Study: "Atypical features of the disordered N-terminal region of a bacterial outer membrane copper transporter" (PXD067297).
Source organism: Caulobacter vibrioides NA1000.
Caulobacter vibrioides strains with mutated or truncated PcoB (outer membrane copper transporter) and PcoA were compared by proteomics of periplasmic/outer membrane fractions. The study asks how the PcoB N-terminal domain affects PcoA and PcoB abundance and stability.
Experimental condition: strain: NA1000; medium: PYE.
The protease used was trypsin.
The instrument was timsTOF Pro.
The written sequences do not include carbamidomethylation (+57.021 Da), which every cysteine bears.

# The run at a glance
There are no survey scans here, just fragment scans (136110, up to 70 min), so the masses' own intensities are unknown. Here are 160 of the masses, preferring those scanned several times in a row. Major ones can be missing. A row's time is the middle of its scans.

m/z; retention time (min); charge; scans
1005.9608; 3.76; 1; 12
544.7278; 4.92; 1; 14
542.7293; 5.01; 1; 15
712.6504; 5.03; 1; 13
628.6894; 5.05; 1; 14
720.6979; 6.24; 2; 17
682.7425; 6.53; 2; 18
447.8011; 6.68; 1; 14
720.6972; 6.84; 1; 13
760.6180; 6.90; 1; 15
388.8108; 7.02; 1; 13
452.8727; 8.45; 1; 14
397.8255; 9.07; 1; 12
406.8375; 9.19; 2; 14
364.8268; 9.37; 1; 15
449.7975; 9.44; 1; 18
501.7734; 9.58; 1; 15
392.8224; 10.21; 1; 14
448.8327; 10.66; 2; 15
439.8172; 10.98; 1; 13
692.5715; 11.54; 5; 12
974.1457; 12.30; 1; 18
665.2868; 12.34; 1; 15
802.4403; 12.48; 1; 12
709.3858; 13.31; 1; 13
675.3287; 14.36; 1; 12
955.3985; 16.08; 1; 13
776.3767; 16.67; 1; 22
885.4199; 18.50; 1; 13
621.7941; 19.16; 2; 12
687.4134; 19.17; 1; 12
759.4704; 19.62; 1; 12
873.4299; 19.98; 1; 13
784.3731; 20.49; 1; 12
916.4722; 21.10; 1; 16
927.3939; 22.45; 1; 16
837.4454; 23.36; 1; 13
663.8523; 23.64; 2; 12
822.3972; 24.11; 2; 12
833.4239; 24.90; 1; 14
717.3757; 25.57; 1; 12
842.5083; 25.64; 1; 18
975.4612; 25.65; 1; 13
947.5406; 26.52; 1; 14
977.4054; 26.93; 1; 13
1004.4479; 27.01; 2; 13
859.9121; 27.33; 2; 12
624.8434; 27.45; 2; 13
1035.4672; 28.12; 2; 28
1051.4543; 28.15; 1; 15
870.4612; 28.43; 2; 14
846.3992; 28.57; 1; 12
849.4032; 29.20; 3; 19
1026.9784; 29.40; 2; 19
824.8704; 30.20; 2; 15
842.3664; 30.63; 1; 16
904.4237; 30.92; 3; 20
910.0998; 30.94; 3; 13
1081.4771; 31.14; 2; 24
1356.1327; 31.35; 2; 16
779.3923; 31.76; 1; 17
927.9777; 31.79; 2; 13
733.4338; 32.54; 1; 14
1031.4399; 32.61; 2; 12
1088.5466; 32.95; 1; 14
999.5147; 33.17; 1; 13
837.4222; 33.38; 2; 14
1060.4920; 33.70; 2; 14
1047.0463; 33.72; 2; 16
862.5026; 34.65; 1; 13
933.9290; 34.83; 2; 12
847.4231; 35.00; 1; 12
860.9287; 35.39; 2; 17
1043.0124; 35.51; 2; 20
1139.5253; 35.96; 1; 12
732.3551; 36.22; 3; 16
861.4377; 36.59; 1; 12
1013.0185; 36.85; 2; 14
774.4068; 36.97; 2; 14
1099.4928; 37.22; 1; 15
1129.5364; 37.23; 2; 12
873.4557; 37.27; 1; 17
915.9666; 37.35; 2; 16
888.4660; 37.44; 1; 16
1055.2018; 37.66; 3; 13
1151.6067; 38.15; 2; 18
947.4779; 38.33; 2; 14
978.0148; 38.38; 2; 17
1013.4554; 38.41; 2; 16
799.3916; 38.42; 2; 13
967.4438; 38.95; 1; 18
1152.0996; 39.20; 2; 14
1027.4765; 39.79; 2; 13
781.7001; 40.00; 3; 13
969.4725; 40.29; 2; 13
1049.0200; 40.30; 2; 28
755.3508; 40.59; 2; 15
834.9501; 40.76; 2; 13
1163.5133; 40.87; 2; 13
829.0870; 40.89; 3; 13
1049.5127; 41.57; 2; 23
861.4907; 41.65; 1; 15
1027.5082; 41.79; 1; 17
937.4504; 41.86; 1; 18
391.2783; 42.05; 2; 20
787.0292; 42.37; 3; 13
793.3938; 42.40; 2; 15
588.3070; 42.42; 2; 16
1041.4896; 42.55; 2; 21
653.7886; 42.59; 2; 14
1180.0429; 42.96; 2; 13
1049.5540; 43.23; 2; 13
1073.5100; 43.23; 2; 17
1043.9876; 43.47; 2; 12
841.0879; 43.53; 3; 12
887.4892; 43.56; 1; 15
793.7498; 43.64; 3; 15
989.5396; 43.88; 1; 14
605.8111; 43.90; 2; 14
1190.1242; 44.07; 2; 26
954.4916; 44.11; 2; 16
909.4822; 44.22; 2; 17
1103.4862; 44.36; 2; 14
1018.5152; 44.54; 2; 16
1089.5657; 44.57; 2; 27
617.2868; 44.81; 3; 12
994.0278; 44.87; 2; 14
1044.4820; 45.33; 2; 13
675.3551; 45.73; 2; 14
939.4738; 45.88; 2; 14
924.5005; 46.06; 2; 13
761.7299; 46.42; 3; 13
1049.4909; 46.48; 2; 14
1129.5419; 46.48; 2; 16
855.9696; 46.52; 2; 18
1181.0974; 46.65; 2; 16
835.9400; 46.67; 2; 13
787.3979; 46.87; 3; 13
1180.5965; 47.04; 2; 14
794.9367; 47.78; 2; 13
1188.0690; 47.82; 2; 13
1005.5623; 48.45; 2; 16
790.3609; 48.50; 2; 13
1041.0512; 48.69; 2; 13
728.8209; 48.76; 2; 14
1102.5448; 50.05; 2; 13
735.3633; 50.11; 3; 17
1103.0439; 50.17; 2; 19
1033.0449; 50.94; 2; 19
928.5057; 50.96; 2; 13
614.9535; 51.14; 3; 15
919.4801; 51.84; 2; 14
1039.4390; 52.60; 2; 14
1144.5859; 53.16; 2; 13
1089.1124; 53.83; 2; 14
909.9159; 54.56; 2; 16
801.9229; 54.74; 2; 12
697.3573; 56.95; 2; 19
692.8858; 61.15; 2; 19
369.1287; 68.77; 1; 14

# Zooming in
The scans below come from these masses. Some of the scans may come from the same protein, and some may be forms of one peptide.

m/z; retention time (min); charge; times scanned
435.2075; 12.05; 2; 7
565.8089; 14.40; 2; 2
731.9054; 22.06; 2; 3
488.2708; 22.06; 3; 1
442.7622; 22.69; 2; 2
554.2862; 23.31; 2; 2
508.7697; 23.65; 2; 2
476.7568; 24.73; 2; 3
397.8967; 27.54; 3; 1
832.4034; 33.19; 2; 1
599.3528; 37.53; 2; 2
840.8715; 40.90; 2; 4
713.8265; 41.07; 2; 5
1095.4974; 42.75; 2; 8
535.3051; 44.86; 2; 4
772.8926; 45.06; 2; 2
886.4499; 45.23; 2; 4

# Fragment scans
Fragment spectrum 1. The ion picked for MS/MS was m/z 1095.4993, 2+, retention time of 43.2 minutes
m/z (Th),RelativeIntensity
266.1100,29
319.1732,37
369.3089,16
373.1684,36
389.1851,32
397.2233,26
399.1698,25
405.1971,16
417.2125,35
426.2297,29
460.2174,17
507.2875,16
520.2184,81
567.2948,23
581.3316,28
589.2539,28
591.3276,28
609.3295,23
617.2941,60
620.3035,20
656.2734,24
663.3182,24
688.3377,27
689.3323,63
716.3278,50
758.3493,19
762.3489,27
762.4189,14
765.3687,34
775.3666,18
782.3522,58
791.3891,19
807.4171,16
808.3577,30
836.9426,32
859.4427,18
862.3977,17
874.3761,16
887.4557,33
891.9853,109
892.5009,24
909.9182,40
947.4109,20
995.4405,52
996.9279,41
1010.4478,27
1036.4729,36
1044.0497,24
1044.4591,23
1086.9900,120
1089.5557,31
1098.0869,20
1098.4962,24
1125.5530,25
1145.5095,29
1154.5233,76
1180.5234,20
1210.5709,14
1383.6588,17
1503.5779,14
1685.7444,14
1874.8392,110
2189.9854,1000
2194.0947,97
What it could be:
1. VTDGPFASFNGSVEYVDEEK - 99%
Assignments:
2189.9854,precursor
1086.9900,precursor-NH3^2+
1874.8392,y17
520.2184,y4
1154.5233,y10
617.2941,b6
782.3522,y6
995.4405,y18^2+
373.1684,b4
1036.4729,b10
688.3377,b7
1010.4478,y8
1180.5234,b12
775.3666,b8
405.1971,y3

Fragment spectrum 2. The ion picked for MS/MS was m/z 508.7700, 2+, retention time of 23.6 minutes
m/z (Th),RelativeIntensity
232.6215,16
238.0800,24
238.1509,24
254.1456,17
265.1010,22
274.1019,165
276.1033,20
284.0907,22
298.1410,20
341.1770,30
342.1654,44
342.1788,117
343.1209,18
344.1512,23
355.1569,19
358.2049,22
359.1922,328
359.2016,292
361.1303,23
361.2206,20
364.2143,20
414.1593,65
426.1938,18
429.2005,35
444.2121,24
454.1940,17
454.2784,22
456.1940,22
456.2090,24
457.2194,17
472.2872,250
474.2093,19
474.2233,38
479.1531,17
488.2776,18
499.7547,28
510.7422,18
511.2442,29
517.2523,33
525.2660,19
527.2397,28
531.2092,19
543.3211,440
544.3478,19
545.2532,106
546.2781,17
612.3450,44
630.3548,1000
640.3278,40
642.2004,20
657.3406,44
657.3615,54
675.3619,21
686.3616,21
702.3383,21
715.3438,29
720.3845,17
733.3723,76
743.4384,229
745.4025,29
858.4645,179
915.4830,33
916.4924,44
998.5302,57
What it could be:
1. TGDLSALPSR - 99%
Assignments:
630.3548,y6
543.3211,y5
359.2016,y3
472.2872,y4
743.4384,y7
858.4645,y8
274.1019,b3
342.1788,y3-NH3
545.2532,b6
612.3450,y6-H2O
640.3278,b7-H2O
915.4830,y9
527.2397,b6-H2O
456.2090,b5-H2O
454.2784,y4-H2O

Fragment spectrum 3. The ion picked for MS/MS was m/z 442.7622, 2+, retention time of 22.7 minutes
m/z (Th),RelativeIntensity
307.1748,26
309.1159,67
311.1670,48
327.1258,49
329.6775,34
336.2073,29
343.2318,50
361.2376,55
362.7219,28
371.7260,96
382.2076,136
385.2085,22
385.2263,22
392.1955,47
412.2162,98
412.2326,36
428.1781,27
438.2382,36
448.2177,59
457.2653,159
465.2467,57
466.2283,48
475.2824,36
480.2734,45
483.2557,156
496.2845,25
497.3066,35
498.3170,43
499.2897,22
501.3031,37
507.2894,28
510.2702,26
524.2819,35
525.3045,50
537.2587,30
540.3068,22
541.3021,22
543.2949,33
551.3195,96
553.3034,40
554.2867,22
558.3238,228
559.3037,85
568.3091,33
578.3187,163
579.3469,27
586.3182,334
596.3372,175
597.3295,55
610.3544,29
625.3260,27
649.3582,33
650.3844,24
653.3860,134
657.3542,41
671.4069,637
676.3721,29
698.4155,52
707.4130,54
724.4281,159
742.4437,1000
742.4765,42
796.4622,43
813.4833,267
What it could be: unknown

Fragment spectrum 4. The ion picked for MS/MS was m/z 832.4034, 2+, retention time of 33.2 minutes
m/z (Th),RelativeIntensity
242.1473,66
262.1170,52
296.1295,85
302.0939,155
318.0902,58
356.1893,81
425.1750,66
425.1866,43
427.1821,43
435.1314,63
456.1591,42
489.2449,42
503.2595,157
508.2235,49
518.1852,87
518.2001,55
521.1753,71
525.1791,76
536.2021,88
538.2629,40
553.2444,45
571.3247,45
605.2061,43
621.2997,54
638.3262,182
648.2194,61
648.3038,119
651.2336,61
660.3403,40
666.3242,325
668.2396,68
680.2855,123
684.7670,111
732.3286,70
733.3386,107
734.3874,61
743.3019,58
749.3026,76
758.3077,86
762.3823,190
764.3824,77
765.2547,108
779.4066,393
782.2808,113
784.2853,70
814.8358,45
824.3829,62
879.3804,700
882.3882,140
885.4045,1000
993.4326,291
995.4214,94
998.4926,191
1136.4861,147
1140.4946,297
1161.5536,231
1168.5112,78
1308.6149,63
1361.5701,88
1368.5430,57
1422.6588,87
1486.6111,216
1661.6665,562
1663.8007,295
What it could be:
1. IQNFYIPAGGDTPDR - 90%
Assignments:
885.4045,y9
779.4066,b6
666.3242,b5
1663.8007,precursor
1161.5536,y11
998.4926,y10
762.3823,b6-NH3
638.3262,a5
503.2595,b4
648.3038,b5-H2O
1422.6588,y13
356.1893,b3
242.1473,b2
1308.6149,y12
538.2629,int NFYI

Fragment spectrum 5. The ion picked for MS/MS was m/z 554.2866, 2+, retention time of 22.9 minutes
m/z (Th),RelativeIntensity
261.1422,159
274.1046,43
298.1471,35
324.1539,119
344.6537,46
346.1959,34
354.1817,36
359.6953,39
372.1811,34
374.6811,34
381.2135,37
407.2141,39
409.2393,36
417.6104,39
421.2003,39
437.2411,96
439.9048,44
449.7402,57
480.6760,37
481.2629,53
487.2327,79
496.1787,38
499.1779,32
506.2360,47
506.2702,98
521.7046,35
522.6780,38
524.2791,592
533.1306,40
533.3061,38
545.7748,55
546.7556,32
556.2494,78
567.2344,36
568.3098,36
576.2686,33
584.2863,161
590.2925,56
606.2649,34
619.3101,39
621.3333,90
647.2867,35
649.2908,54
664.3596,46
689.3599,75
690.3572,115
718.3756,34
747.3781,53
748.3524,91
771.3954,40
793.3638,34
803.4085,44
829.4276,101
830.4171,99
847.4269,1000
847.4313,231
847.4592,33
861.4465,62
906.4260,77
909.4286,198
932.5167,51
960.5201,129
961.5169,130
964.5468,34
What it could be:
1. VVSHTPPELE - 99%
Assignments:
524.2791,b5
847.4313,b8
909.4286,y8
584.2863,y5
261.1422,y2
961.5169,b9 isotope
960.5201,b9
324.1539,int PPE
829.4276,b8-H2O
506.2702,b5-H2O
621.3333,b6
487.2327,y4
545.7748,precursor-NH3^2+
932.5167,a9
359.6953,b7^2+
372.1811,y3-H2O
718.3756,b7

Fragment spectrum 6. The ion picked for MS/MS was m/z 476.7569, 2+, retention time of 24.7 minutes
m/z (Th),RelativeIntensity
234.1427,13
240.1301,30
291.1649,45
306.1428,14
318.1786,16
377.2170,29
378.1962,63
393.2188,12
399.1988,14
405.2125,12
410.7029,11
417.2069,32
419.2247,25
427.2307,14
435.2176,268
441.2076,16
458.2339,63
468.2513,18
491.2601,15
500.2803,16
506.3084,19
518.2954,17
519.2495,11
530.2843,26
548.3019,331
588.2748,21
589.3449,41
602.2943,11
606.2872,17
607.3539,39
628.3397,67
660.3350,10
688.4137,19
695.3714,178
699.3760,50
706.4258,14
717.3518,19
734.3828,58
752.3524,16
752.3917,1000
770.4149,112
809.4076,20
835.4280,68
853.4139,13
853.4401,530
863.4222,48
What it could be:
1. VTGFLGSGSK - 99%
Assignments:
752.3917,y8
853.4401,y9
548.3019,y6
435.2176,y5
695.3714,y7
835.4280,y9-H2O
378.1962,y4
734.3828,y8-H2O
291.1649,y3
417.2069,y5-H2O
240.1301,b3-H2O
377.2170,a4
419.2247,int TGFL
518.2954,b5
318.1786,int GFL
500.2803,b5-H2O
306.1428,int TGF
234.1427,y2
405.2125,b4

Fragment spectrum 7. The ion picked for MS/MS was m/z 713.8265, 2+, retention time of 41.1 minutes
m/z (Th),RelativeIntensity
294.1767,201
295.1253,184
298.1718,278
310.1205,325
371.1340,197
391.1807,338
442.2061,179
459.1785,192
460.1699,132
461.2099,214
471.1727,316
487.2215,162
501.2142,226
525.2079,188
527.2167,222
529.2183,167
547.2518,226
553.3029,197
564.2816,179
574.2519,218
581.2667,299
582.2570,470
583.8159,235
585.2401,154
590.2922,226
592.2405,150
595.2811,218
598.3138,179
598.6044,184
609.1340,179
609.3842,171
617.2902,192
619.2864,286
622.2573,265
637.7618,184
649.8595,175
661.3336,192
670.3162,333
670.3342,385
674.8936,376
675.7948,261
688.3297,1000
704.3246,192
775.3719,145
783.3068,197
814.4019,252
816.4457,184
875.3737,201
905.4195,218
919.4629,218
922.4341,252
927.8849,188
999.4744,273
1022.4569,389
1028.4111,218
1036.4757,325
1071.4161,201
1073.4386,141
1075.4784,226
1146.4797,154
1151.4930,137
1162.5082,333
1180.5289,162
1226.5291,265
Relative to scan 1, the neutral mass is about 763.35 Da lighter. The peaks in common include that scan's b6, b7, b8, b10 and b12. Moved by the same mass: that scan's y10 to 391.1807 (y4 here).
What it could be:
1. VTDGPFASFNGSVE - 99%
Assignments:
688.3297,b7
391.1807,y4
670.3162,b7-H2O
1162.5082,b12-H2O
1036.4757,b10
1226.5291,y12
922.4341,b9
1075.4784,b11-H2O
617.2902,b6
487.2215,y5-H2O
1180.5289,b12
775.3719,b8

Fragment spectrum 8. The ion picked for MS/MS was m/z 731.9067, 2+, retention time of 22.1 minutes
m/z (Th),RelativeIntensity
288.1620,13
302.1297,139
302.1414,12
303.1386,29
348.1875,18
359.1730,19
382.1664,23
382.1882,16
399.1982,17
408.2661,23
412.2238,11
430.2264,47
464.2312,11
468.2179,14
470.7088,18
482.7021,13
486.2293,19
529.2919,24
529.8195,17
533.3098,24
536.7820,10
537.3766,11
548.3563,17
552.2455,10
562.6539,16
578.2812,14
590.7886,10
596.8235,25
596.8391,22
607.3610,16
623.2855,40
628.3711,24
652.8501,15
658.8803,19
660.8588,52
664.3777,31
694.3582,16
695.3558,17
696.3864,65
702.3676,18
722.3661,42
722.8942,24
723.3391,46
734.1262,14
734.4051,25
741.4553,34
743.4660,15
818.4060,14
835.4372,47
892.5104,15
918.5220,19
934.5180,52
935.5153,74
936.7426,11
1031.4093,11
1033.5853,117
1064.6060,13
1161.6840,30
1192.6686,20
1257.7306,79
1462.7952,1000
What it could be:
1. AAQGASHVIVVKPGE - 99%
Assignments:
1462.7952,precursor
302.1297,y3
1033.5853,b11
696.3864,y14^2+
660.8588,y13^2+
934.5180,b10
430.2264,y4
835.4372,b9
722.3661,b8
623.2855,b7
741.4553,y7
1161.6840,b12
303.1386,b7-H2O^2+
529.2919,y5
628.3711,y6
722.8942,precursor-H2O^2+
382.1664,b5-NH3
596.8391,y12^2+
1192.6686,y12
486.2293,b6
399.1982,b5
694.3582,a8
818.4060,b9-NH3
468.2179,b6-H2O
1064.6060,y10
412.2238,y4-H2O

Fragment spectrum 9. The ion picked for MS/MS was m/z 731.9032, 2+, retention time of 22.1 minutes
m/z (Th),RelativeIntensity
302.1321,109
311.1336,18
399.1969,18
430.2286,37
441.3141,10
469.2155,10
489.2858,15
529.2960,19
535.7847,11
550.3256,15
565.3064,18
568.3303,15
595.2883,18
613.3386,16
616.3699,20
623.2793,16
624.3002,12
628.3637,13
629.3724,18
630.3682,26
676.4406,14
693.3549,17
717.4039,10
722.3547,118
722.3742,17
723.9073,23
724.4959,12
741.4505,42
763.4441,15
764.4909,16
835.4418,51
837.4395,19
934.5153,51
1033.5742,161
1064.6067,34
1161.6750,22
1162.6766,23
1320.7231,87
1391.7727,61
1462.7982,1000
The same precursor as scan 8 and at about the same time. Shared peaks include that scan's b11, b12, y3, y4, y5, y6, y7 and y10.
What it could be:
1. AAQGASHVIVVKPGE - 99%
Assignments:
1462.7982,precursor
1033.5742,b11
722.3547,b8
302.1321,y3
1320.7231,y13
1391.7727,y14
934.5153,b10
835.4418,b9
741.4505,y7
430.2286,y4
1064.6067,y10
1162.6766,b12 isotope
1161.6750,b12
529.2960,y5
399.1969,b5
311.1336,b4-NH3
623.2793,b7
489.2858,y9^2+
568.3303,y11^2+
628.3637,y6

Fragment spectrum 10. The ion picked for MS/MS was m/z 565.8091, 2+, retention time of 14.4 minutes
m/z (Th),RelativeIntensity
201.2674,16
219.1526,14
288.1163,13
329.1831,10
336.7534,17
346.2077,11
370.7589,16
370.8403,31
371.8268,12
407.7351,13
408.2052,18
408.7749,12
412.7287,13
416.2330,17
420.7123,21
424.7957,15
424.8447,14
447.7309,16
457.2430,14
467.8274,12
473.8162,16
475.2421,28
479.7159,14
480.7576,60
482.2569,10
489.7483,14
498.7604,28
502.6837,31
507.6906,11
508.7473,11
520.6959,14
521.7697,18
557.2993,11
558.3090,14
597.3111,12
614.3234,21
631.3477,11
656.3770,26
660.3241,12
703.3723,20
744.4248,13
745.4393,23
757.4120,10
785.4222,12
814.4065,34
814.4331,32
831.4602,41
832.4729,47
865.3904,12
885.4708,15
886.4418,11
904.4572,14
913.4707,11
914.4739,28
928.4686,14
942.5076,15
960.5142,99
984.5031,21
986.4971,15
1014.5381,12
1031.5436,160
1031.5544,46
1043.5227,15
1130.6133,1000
What it could be:
1. VAESIREQAK - 99%
Assignments:
1130.6133,precursor
1031.5436,y9
960.5142,y8
480.7576,y8^2+
831.4602,y7
814.4331,y7-NH3
475.2421,y4
656.3770,b6
984.5031,b9
614.3234,y5-NH3
416.2330,y7^2+
942.5076,y8-H2O
885.4708,a8
457.2430,b8^2+
288.1163,int AES
744.4248,y6
1014.5381,y9-NH3
785.4222,b7
631.3477,y5
913.4707,b8
346.2077,y3
557.2993,precursor-NH3^2+
329.1831,y3-NH3
482.2569,b5-H2O
757.4120,a7

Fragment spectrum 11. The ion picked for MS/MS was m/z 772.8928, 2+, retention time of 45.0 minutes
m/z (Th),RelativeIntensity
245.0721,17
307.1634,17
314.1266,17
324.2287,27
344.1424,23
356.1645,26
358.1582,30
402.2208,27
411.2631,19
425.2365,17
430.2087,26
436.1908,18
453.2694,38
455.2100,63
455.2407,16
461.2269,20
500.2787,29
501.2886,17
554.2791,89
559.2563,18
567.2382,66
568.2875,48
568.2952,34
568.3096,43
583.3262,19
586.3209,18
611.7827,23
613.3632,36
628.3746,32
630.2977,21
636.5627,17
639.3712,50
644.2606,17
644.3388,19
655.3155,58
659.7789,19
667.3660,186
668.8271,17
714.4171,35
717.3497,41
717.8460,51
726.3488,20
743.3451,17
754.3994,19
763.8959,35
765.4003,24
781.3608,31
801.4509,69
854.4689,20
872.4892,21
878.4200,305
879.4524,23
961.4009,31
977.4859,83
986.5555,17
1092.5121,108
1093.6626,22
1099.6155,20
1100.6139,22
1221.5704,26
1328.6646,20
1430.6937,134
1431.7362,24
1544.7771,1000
What it could be:
1. LPIEDVPTLMTCR - 99%
Assignments:
1544.7771,precursor
878.4200,y7
667.3660,b6
1092.5121,y9
554.2791,int PIEDV
977.4859,y8
567.2382,y4
455.2100,int PIED
639.3712,a6
453.2694,b4
763.8959,precursor-H2O^2+
568.2952,b5
781.3608,y6
358.1582,int IED
324.2287,b3
1221.5704,y10
344.1424,int EDV
436.1908,y3

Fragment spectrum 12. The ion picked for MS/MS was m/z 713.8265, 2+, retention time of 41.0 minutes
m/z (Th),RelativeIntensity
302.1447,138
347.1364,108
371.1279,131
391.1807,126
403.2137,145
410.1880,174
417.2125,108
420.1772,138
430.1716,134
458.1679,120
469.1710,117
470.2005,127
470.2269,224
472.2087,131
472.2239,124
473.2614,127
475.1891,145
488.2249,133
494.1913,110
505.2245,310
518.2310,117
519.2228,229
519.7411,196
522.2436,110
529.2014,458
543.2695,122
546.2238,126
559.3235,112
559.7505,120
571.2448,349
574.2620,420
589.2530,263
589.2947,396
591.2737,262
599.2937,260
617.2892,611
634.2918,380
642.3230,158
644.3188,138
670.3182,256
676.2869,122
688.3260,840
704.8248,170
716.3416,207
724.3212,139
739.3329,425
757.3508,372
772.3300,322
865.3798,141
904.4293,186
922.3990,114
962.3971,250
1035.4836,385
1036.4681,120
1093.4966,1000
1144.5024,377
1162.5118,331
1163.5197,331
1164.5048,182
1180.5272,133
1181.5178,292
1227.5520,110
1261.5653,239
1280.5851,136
Same precursor as scan 7 and at about the same time. Shared peaks include that scan's b6, b7, b10, b12 and y4.
What it could be:
1. VTDGPFASFNGSVE - 99%
Assignments:
1093.4966,b11
688.3260,b7
617.2892,b6
739.3329,y7
589.2947,a6
634.2918,y6-H2O
757.3508,b8-H2O
1162.5118,b12-H2O
1163.5197,b12-NH3
505.2245,y5
599.2937,b6-H2O
670.3182,b7-H2O
1261.5653,b13-H2O
470.2269,b5
904.4293,b9-H2O
704.8248,precursor-H2O^2+
1180.5272,b12
391.1807,y4
1036.4681,b10

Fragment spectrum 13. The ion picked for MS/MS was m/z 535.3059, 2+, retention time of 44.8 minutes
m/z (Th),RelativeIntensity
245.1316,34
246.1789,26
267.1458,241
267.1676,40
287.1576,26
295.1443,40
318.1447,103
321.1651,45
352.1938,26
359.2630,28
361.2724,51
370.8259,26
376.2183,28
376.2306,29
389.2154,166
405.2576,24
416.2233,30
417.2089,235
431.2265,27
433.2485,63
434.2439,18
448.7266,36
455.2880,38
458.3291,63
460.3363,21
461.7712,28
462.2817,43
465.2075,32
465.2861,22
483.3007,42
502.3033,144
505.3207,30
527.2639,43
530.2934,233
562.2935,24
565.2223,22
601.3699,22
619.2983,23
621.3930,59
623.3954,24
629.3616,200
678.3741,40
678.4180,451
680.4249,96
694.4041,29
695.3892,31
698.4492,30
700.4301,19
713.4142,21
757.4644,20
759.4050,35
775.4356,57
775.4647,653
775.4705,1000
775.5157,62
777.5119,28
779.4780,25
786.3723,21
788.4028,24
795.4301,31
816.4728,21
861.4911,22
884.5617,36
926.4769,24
What it could be:
1. FFPGYVLVK - 99%
Assignments:
775.4705,y7
678.4180,y6
267.1458,a2
417.2089,int PGYV
530.2934,int PGYVL
629.3616,int PGYVLV
318.1447,int PGY
458.3291,y4
621.3930,y5
295.1443,b2
465.2075,int FPGY
359.2630,y3
376.2183,int YVL
461.7712,y8^2+
246.1789,y2

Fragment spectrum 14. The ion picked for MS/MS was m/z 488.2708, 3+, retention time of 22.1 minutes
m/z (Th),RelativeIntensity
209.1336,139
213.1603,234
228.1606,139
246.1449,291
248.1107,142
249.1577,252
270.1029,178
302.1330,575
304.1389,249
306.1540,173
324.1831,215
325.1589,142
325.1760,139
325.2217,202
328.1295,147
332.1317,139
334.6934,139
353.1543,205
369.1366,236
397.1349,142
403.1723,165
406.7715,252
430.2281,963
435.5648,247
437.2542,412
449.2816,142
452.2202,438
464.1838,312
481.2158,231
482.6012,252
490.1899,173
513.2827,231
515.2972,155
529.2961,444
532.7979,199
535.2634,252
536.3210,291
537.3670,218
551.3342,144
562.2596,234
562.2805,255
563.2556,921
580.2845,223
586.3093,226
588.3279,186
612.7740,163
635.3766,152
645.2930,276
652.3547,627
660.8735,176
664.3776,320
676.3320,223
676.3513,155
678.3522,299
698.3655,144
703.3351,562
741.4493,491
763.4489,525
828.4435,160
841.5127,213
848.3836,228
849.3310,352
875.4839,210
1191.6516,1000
Same neutral mass as scan 9, in a different charge state and at about the same time. Shared peaks include scan 9's y3, y4, y5 and y7.
What it could be:
1. AAQGASHVIVVKPGE - 85%
2. none of these - 15%
Assignments:
430.2281,y4
652.3547,y13-NH3^2+
302.1330,y3
741.4493,y7
529.2961,y5
482.6012,precursor-NH3^3+
353.1543,int GASH
325.2217,int VKP
588.3279,y12-NH3^2+
660.8735,y13^2+

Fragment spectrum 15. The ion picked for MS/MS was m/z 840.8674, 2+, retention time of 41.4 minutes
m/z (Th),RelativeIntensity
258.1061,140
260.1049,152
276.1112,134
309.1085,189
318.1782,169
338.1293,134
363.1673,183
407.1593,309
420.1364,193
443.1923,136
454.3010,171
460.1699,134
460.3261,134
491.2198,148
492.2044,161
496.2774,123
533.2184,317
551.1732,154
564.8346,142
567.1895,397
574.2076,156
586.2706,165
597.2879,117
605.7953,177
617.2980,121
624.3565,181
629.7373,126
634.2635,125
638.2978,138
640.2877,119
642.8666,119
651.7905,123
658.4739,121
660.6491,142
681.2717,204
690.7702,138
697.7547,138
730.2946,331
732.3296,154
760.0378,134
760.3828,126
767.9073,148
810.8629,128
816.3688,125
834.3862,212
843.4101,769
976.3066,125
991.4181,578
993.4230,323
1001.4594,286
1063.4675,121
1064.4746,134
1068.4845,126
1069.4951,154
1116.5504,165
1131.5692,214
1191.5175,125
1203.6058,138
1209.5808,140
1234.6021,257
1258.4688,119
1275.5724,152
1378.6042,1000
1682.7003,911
What it could be:
1. FVDEQAPDVLCMQE - 80%
2. none of these - 20%
Assignments:
991.4181,y8
567.1895,y4
407.1593,y3
1001.4594,b9
491.2198,b4
258.1061,y2-H2O

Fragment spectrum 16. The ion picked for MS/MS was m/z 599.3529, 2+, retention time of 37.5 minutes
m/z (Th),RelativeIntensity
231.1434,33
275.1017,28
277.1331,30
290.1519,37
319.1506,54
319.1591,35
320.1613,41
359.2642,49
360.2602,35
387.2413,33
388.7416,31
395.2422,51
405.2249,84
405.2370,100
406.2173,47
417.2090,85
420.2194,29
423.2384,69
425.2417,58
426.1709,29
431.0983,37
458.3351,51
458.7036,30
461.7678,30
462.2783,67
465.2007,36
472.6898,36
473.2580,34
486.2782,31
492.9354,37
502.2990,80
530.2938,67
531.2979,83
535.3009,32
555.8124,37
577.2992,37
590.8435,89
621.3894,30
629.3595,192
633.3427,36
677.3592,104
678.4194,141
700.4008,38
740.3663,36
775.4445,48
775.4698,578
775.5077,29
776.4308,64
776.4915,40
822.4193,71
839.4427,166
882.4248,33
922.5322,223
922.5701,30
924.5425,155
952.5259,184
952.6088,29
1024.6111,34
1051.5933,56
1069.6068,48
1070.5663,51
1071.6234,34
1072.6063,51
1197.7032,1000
Relative to scan 13, this peptide measures about 128.09 Da heavier. Recurring here: scan 13's y3, y4, y5, y6, y7 and y8^2+. Moved by the same mass: that scan's b2 to 423.2384 (b3 here).
What it could be:
1. KFFPGYVLVK - 99%
Assignments:
1197.7032,precursor
775.4698,y7
922.5322,y8
629.3595,int PGYVLV
952.5259,b8
839.4427,b7
678.4194,y6
590.8435,precursor-NH3^2+
417.2090,int PGYV
405.2249,b3-H2O
822.4193,b7-NH3
423.2384,b3
530.2938,int PGYVL
1051.5933,b9
395.2422,a3
458.3351,y4
359.2642,y3
1069.6068,y9
406.2173,b3-NH3
320.1613,int GYV
740.3663,b6
535.3009,y9^2+
461.7678,y8^2+
621.3894,y5
420.2194,b7^2+

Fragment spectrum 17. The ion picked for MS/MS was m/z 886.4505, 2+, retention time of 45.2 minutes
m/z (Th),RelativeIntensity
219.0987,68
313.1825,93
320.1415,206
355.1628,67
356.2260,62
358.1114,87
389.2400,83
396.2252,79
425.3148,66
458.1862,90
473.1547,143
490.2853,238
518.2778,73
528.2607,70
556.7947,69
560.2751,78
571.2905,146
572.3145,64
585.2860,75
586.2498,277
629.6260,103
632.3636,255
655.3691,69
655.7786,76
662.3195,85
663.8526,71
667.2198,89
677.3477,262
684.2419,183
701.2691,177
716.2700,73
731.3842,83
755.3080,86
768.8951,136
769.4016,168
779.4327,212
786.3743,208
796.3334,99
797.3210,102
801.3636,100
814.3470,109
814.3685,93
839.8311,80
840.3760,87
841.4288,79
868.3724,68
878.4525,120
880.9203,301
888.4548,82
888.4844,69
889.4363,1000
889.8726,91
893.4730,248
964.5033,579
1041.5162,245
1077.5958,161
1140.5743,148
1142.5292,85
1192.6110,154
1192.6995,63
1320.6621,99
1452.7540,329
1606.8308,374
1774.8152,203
What it could be:
1. IVLVDDDAEAVNVVTAE - 99%
Assignments:
1606.8308,b16-H2O
1452.7540,b14
1041.5162,b10
320.1415,y3
1140.5743,b11
731.3842,y7
841.4288,b8
518.2778,y5
655.3691,b6
219.0987,y2
425.3148,b4

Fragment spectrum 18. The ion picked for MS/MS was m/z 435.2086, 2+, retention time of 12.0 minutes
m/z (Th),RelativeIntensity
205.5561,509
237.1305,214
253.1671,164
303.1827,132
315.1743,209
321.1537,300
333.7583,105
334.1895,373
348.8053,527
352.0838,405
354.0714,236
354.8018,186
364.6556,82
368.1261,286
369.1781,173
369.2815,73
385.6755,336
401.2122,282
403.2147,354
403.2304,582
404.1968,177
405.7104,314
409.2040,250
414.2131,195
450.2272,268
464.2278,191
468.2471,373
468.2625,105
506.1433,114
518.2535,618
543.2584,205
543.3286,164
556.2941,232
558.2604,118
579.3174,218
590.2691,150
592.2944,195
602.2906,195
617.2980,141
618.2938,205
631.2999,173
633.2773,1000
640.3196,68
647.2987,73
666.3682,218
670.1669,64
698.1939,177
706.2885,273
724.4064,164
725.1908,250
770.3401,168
What it could be:
1. VHDDVRE - 90%
Assignments:
633.2773,y5
518.2535,y4
403.2304,y3
385.6755,y6^2+
237.1305,b2
770.3401,y6

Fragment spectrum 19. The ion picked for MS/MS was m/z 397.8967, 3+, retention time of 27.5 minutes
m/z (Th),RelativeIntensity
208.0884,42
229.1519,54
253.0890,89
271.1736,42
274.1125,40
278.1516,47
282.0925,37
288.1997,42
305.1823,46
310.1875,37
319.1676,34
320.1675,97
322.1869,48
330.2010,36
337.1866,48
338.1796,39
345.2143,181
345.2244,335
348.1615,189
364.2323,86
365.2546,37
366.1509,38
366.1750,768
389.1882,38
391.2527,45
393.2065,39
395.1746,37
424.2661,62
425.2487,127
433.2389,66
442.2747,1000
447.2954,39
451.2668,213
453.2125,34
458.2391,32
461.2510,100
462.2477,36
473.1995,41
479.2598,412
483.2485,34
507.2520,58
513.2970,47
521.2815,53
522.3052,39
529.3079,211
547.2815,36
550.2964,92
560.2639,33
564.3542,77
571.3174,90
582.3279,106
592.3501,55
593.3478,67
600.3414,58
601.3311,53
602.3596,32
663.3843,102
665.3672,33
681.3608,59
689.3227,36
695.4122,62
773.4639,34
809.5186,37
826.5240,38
What it could be:
1. LDHILASPGLR - 99%
Assignments:
442.2747,y4
366.1750,b3
479.2598,b4
345.2244,y3
451.2668,a4
529.3079,y5
348.1615,b3-H2O
425.2487,y4-NH3
582.3279,y6-H2O
663.3843,b6
461.2510,b4-H2O
364.2323,int HIL
424.2661,y4-H2O
695.4122,y7-H2O
600.3414,y6
592.3501,b5
288.1997,y2
271.1736,y2-NH3
338.1796,a3
826.5240,y8

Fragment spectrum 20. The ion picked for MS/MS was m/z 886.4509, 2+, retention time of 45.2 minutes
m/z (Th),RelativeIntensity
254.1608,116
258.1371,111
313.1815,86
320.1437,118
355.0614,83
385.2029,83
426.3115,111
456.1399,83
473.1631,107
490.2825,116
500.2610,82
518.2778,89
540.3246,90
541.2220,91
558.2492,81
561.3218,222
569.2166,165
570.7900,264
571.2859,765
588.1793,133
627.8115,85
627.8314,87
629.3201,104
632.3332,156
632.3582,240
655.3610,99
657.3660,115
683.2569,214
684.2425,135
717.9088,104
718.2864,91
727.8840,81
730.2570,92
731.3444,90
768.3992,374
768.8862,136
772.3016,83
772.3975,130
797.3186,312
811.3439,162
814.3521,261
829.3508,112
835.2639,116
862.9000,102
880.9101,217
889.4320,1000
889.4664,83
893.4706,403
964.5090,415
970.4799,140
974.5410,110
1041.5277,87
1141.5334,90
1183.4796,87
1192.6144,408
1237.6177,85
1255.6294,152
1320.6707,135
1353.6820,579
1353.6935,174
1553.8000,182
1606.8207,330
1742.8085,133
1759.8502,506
Same precursor as scan 17 and at about the same time. Recurring here: scan 17's b6, b10, y3 and y5.
What it could be:
1. IVLVDDDAEAVNVVTAE - 90%
Assignments:
1606.8207,b16-H2O
1553.8000,b15
1353.6935,b13
632.3332,y6
970.4799,b9
320.1437,y3
655.3610,b6
518.2778,y5
1041.5277,b10
1237.6177,b12-NH3

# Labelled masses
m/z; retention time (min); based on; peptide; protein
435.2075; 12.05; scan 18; VHDDVRE; Exodeoxyribonuclease III (A0A0H3CG43)
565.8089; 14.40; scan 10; VAESIREQAK; nusG
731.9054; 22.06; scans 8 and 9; AAQGASHVIVVKPGE; sufD
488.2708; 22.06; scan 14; AAQGASHVIVVKPGE; sufD
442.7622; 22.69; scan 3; no label; -
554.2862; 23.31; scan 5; VVSHTPPELE; Exodeoxyribonuclease III (A0A0H3CG43)
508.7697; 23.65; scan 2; TGDLSALPSR; sufD
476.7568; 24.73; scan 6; VTGFLGSGSK; nusG
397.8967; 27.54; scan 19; LDHILASPGLR; Exodeoxyribonuclease III (A0A0H3CG43)
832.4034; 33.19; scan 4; IQNFYIPAGGDTPDR; Exodeoxyribonuclease III (A0A0H3CG43)
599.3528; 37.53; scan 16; KFFPGYVLVK; nusG
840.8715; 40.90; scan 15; FVDEQAPDVLCMQE (uncertain); Exodeoxyribonuclease III (A0A0H3CG43), if the peptide is right
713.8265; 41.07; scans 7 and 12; VTDGPFASFNGSVE; nusG
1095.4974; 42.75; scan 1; VTDGPFASFNGSVEYVDEEK; nusG
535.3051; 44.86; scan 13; FFPGYVLVK; nusG
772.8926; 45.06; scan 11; LPIEDVPTLMTCR; Exodeoxyribonuclease III (A0A0H3CG43)
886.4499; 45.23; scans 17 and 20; IVLVDDDAEAVNVVTAE; sufD

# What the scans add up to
- Scans 1, 6, 7, 10, 12, 13 and 16: 6 peptides of Transcription termination/antitermination protein NusG (nusG, A0A0H3CCY8). These scans cover residues 26-35, 67-76, 93-102 and 139-158 of its 185 residues.
- Scans 2, 8, 9, 14, 17 and 20: 3 peptides of FeS assembly protein SufD (sufD, A0A0H3C7S9). These scans cover residues 9-18, 88-102 and 136-152 of its 342 residues.
- Scans 4, 5, 11, 18 and 19: 5 peptides of Exodeoxyribonuclease III (CCNA_03821, A0A0H3CG43). These scans cover residues 74-86, 102-116, 169-178, 223-233 and 246-252 of its 268 residues. Scan 15 may belong here too.